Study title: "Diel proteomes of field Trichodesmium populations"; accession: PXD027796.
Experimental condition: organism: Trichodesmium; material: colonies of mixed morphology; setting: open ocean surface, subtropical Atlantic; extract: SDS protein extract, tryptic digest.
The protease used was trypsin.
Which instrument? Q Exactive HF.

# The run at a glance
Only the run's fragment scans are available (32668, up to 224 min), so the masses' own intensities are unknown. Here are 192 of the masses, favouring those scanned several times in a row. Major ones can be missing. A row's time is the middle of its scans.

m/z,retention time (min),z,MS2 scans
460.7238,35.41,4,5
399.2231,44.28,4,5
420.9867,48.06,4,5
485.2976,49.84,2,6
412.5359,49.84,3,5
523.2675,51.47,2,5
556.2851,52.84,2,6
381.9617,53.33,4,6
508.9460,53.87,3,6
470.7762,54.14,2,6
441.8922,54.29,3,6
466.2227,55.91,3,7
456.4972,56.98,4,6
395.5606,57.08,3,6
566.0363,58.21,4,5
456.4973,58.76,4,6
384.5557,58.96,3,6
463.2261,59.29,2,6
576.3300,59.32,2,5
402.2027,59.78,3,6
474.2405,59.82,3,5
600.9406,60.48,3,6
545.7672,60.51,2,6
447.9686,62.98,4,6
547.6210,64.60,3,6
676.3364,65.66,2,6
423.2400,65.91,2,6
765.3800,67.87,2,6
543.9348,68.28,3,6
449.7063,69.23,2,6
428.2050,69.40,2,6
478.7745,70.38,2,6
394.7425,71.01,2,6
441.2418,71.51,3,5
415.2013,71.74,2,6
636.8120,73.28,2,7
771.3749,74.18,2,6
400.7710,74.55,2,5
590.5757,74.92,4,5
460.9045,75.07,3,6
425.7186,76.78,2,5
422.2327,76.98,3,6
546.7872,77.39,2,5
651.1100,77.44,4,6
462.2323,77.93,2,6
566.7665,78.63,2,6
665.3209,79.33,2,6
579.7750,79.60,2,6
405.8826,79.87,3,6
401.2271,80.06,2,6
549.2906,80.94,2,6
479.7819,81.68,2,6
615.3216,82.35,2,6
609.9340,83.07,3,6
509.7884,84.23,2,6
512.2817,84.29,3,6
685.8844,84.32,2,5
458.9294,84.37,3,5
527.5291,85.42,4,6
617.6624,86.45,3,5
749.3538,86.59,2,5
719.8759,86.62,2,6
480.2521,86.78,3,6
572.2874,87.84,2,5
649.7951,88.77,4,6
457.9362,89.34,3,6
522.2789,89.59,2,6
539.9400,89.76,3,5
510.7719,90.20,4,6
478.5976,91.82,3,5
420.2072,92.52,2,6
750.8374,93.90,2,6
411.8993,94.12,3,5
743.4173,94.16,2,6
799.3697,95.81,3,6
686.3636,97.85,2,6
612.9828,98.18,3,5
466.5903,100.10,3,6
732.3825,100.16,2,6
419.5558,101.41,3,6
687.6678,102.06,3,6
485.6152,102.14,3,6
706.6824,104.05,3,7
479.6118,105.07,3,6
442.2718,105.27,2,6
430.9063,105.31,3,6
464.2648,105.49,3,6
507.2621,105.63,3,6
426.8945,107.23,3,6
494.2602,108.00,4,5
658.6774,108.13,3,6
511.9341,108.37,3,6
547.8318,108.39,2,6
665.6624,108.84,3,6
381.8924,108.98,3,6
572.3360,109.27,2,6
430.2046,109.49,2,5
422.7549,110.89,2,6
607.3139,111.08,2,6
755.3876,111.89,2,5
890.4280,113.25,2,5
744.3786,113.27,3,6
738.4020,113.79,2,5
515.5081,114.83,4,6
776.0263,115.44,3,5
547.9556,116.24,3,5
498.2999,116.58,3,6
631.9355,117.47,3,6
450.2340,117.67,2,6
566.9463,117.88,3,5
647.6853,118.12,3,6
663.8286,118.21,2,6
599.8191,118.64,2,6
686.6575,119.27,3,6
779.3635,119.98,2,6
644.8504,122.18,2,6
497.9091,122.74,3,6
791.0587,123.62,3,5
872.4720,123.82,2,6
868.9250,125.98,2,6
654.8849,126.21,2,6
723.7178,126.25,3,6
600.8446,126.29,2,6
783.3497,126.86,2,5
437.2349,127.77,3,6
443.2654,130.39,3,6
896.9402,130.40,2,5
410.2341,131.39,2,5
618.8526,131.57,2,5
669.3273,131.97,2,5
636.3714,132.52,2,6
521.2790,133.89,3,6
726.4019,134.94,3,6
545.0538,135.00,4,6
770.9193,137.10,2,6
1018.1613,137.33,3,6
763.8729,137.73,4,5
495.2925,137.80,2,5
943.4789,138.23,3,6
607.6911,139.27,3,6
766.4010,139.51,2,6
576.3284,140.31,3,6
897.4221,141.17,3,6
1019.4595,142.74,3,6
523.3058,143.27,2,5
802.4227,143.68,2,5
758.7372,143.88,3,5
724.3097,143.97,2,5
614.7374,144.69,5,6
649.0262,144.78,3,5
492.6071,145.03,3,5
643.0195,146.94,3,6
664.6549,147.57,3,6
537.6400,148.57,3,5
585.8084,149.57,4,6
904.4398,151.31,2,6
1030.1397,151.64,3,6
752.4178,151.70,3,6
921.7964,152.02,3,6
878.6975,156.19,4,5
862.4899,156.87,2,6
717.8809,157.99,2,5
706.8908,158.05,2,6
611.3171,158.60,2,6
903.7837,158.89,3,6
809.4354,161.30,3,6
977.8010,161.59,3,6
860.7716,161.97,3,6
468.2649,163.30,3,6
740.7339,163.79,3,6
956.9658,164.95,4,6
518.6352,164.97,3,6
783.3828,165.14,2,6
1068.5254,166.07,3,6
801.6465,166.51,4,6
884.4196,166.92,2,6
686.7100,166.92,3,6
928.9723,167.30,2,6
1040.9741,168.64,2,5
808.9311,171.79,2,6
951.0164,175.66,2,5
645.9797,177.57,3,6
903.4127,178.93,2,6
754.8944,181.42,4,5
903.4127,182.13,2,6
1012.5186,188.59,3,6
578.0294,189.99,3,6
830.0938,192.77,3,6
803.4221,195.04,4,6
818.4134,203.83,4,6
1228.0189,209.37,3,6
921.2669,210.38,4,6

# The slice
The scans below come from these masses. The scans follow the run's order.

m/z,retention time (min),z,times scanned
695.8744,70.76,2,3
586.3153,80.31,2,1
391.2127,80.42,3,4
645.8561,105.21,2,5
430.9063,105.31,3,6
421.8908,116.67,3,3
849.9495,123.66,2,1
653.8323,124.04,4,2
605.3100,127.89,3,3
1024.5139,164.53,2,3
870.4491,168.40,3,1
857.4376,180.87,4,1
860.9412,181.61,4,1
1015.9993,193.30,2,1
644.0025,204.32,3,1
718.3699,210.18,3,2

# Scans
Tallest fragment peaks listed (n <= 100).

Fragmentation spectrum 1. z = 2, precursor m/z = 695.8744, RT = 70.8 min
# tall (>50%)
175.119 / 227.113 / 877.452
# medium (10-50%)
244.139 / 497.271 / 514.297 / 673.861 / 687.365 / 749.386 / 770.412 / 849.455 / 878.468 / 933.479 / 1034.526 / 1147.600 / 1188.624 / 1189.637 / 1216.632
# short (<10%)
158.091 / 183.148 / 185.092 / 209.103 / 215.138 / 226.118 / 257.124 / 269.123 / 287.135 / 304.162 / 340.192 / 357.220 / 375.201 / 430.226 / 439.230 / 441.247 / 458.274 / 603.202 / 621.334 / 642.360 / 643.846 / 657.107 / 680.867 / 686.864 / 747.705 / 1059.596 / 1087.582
Annotation: -
Proposed sequence: not identified

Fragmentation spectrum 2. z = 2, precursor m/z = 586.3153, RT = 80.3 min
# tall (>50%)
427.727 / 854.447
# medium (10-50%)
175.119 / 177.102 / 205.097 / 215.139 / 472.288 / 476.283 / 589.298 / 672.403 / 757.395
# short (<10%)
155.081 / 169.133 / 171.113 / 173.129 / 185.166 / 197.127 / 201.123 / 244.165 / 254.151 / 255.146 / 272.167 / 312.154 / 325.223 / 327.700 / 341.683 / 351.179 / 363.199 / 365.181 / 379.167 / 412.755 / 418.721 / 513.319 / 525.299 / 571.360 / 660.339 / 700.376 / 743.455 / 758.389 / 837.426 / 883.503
Annotation:
175.12,y1
363.20,y3
476.28,y4
700.38,y6
757.40,y7
854.45,y8
427.73,y8^2
205.10,b2
341.68,y6-18^2
837.43,y8-17
418.72,y8-18^2
177.10,a2
155.08,internal PG
173.13,internal IS-28
201.12,internal IS
Proposed sequence: GFIPGSHISTR
ID confidence: almost certain

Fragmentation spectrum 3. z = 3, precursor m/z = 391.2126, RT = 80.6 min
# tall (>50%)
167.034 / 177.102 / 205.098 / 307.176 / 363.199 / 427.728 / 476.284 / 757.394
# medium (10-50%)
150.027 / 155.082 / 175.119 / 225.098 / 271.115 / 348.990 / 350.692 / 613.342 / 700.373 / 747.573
Same neutral mass as scan 2, in a different charge state and at about the same time. The peaks in common include scan 2's b2, y1, y3, y4, y6, y7 and y8^2.
Annotation:
175.12,y1
363.20,y3
476.28,y4
613.34,y5
307.18,y5^2
700.37,y6
350.69,y6^2
757.39,y7
427.73,y8^2
205.10,b2
177.10,a2
155.08,internal PG
225.10,internal SH
Proposed sequence: GFIPGSHISTR
ID confidence: almost certain

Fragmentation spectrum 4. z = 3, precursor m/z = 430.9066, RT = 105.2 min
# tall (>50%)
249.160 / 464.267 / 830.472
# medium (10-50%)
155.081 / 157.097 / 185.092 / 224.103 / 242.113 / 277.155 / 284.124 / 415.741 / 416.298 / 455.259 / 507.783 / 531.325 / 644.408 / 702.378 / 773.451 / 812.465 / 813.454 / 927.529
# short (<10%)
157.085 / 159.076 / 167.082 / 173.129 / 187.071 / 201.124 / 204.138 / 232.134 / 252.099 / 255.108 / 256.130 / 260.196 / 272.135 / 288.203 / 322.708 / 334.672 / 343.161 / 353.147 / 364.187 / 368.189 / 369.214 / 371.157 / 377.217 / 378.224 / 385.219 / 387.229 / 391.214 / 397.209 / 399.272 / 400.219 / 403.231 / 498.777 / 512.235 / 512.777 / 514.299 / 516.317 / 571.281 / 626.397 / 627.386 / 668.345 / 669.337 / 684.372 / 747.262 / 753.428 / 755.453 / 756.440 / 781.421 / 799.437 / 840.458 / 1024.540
Annotation:
260.20,y2
416.30,y3
531.33,y4
644.41,y5
322.71,y5^2
773.45,y6
387.23,y6^2
830.47,y7
415.74,y7^2
927.53,y8
464.27,y8^2
507.78,y9^2
277.16,b2
364.19,b3
399.27,y3-17
514.30,y4-17
626.40,y5-18
627.39,y5-17
378.22,y6-18^2
812.47,y7-18
813.45,y7-17
455.26,y8-18^2
498.78,y9-18^2
249.16,a2
155.08,internal PG
157.10,internal SP-28
159.08,internal GE-28
167.08,internal SP-18
173.13,internal LS-28
185.09,internal SP
187.07,internal GE
201.12,internal LS
224.10,internal SPG-18
242.11,internal SPG
272.14,internal DR
284.12,internal PGE
371.16,internal SPGE
385.22,internal LDR
397.21,internal PGEL
512.24,internal PGELD
Proposed sequence: YLSPGELDRIK
ID confidence: almost certain

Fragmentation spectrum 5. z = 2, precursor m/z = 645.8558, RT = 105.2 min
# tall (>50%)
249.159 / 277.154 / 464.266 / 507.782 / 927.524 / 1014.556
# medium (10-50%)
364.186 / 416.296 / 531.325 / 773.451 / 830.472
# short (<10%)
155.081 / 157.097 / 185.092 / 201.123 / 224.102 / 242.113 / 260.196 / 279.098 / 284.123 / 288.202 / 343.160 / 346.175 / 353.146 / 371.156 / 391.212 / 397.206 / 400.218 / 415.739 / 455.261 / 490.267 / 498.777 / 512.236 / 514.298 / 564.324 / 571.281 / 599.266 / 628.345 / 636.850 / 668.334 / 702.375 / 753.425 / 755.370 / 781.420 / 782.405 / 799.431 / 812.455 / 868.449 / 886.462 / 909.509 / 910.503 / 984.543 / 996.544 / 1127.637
Same neutral mass as scan 4, at another charge and at about the same time. Recurring here: that scan's y3, y4, y6, y7, y7^2, y8, y8^2 and y9^2.
Annotation:
260.20,y2
416.30,y3
531.33,y4
773.45,y6
830.47,y7
415.74,y7^2
927.52,y8
464.27,y8^2
1014.56,y9
507.78,y9^2
1127.64,y10
564.32,y10^2
277.15,b2
364.19,b3
514.30,y4-17
812.46,y7-18
909.51,y8-18
910.50,y8-17
455.26,y8-18^2
996.54,y9-18
498.78,y9-18^2
346.18,b3-18
249.16,a2
636.85,p-18^2
155.08,internal PG
157.10,internal SP-28
185.09,internal SP
201.12,internal LS
224.10,internal SPG-18
242.11,internal SPG
284.12,internal PGE
371.16,internal SPGE
397.21,internal PGEL
512.24,internal PGELD
668.33,internal PGELDR
Proposed sequence: YLSPGELDRIK
ID confidence: almost certain

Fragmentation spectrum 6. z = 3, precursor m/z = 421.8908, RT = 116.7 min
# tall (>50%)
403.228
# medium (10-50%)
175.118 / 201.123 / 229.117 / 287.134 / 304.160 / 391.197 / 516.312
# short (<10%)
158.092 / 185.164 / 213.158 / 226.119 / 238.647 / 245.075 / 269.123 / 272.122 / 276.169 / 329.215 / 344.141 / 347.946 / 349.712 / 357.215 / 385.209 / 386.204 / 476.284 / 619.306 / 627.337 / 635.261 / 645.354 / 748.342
Annotation:
175.12,y1
304.16,y2
403.23,y3
516.31,y4
645.35,y5
276.17,b2
391.20,b3
619.31,b5
748.34,b6
158.09,y1-17
287.13,y2-17
386.20,y3-17
627.34,y5-18
185.16,internal LV-28
201.12,internal DI-28
213.16,internal LV
229.12,internal DI
245.08,internal DE
357.22,internal KDI
Proposed sequence: FKDIDELVER
ID confidence: almost certain

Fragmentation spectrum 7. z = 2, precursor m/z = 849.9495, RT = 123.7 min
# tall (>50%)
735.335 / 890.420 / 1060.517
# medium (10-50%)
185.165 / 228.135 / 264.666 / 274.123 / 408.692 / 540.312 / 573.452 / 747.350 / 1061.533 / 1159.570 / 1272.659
Annotation:
890.42,y9
1060.52,y11
1159.57,y12
1272.66,y13
540.31,b7
228.14,internal AGV
Proposed sequence: AGAAGVLVGIGPGAAC(cam)TSR(me)
ID confidence: less likely

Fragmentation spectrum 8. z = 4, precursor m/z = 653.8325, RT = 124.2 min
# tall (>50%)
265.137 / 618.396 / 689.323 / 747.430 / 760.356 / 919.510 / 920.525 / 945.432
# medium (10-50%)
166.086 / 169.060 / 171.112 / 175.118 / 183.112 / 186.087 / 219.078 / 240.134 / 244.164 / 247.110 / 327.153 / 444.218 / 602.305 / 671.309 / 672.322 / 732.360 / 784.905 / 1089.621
Annotation:
175.12,y1
618.40,y5
747.43,y6
919.51,y8
1089.62,y10
784.91,y14^2
444.22,b4
689.32,b7
760.36,b8
945.43,b10
671.31,b7-18
732.36,a8
171.11,internal GL
186.09,internal GQ
219.08,internal M(ox)A
247.11,internal VM(ox)
Proposed sequence: RGETASSAGQVM(ox)AFNGLTAETLTKR
ID confidence: highly likely

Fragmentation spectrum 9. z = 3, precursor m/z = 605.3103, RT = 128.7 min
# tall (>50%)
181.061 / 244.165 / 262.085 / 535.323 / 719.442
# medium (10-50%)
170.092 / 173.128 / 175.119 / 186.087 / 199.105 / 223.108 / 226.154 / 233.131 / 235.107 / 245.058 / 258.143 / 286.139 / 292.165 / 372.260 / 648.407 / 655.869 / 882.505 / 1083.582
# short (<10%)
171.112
Annotation:
244.17,y2
372.26,y3
535.32,y4
648.41,y5
719.44,y6
882.51,y7
1083.58,y9
262.09,b2
226.15,y2-18
245.06,b2-17
171.11,internal GL
186.09,internal AN
235.11,internal YA
286.14,internal IDG
292.17,internal YK
Proposed sequence: NM(ox)IDGLANSYALYKPK
ID confidence: almost certain

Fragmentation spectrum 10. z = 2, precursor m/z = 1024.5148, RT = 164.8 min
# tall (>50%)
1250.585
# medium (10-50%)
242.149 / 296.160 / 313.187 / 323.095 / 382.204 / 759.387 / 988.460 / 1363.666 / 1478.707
Annotation:
759.39,y7
988.46,y9
1250.59,y11
1363.67,y12
1478.71,y13
242.15,b2
313.19,b3
296.16,b3-17
382.20,b4-18
Proposed sequence: QLASVADLYVNDAFGTAHR
ID confidence: highly likely

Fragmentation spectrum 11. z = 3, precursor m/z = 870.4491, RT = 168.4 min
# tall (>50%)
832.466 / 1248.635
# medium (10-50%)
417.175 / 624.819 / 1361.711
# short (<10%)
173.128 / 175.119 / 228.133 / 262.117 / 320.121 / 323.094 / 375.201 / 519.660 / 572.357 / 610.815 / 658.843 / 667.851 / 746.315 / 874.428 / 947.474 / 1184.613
Annotation:
175.12,y1
572.36,y5
832.47,y7
874.43,b8
1248.64,b11
624.82,b11^2
1361.71,b12
262.12,internal NF
375.20,internal INF
417.18,internal PGFD
Proposed sequence: KTETDNGKINFIPGFDPYIGNIR
ID confidence: highly likely

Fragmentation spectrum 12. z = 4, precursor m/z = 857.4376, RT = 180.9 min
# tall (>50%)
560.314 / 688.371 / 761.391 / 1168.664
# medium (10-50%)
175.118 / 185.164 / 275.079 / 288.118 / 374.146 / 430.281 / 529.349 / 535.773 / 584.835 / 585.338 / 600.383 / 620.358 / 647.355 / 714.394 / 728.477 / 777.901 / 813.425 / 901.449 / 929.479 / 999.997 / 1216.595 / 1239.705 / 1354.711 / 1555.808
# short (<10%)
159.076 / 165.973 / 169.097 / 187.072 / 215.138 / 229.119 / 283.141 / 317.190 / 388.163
Annotation: -
Proposed sequence: none found

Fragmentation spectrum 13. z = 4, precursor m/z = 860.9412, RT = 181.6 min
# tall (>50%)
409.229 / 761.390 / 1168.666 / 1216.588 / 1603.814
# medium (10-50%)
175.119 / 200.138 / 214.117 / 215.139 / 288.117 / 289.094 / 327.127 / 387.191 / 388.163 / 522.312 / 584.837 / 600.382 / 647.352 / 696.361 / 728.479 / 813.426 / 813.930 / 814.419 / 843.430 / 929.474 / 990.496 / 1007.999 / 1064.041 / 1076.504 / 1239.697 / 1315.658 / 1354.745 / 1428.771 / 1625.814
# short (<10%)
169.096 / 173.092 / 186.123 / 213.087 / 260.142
Annotation: -
Proposed sequence: not identified

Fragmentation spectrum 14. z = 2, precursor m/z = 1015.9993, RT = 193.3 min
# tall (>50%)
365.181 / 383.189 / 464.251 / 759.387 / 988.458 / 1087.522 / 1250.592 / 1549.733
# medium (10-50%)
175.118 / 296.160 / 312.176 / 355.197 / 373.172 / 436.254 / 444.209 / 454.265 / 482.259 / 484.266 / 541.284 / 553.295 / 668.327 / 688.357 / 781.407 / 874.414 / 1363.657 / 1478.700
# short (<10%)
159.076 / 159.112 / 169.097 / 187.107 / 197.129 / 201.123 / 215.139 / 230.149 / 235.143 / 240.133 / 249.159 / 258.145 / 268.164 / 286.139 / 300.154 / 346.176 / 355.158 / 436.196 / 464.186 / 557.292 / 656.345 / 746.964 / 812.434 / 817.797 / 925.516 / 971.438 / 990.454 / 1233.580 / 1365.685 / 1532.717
Compared with scan 10, this peptide measures about 17.03 Da lighter. The peaks in common include scan 10's y7, y9, y11, y12 and y13. Moved by the same mass: that scan's b3 to 296.16.
Annotation:
175.12,y1
312.18,y2
484.27,y4
541.28,y5
688.36,y6
759.39,y7
874.41,y8
988.46,y9
1087.52,y10
1250.59,y11
1363.66,y12
1478.70,y13
1549.73,y14
296.16,b3
383.19,b4
482.26,b5
553.30,b6
668.33,b7
781.41,b8
971.44,y9-17
1532.72,y14-17
365.18,b4-18
464.25,b5-18
197.13,a2
268.16,a3
355.20,a4
454.27,a5
159.08,internal AS
159.11,internal SV-28
169.10,internal SV-18
187.11,internal SV
240.13,internal ASV-18
258.15,internal ASV
286.14,internal VAD
300.15,internal ADL
373.17,internal SVAD
Proposed sequence: (pyro)-QLASVADLYVNDAFGTAHR
ID confidence: almost certain

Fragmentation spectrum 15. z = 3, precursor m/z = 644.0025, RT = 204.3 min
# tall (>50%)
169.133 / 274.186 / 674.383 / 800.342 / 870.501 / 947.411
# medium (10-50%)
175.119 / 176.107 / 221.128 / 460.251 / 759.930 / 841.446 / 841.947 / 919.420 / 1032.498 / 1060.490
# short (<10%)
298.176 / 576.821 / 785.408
Annotation:
175.12,y1
274.19,y2
460.25,y4
674.38,y6
870.50,y8
841.45,y15^2
800.34,b7
947.41,b8
1060.49,b9
221.13,a2
919.42,a8
1032.50,a9
298.18,internal PVT
841.95,y15^2 M+1
Proposed sequence: FTIDVSDFIPVTLGEVR and a sodium ion in place of a proton (+21.982 Da), position not fixed by the fragments
ID confidence: highly likely

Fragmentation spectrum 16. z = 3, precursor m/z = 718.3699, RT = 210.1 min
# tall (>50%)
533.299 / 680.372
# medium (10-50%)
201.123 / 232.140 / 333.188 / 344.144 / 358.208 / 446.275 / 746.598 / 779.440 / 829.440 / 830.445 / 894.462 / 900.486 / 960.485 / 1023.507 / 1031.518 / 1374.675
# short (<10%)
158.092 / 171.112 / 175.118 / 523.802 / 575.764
Annotation: -
Proposed sequence: unknown

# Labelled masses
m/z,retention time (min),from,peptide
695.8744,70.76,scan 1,unknown
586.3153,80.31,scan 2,GFIPGSHISTR
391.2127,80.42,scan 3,GFIPGSHISTR
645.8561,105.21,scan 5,YLSPGELDRIK
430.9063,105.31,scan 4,YLSPGELDRIK
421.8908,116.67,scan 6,FKDIDELVER
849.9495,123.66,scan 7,AGAAGVLVGIGPGAAC(cam)TSR(me) (only a guess)
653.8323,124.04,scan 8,RGETASSAGQVM(ox)AFNGLTAETLTKR
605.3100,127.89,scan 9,NM(ox)IDGLANSYALYKPK
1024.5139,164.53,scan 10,QLASVADLYVNDAFGTAHR
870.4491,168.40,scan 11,KTETDNGKINFIPGFDPYIGNIR
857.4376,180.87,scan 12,unknown
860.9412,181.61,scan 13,unknown
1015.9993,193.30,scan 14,(pyro)-QLASVADLYVNDAFGTAHR
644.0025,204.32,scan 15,"FTIDVSDFIPVTLGEVR and a sodium ion in place of a proton (+21.982 Da), position not fixed by the fragments"
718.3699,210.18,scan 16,unknown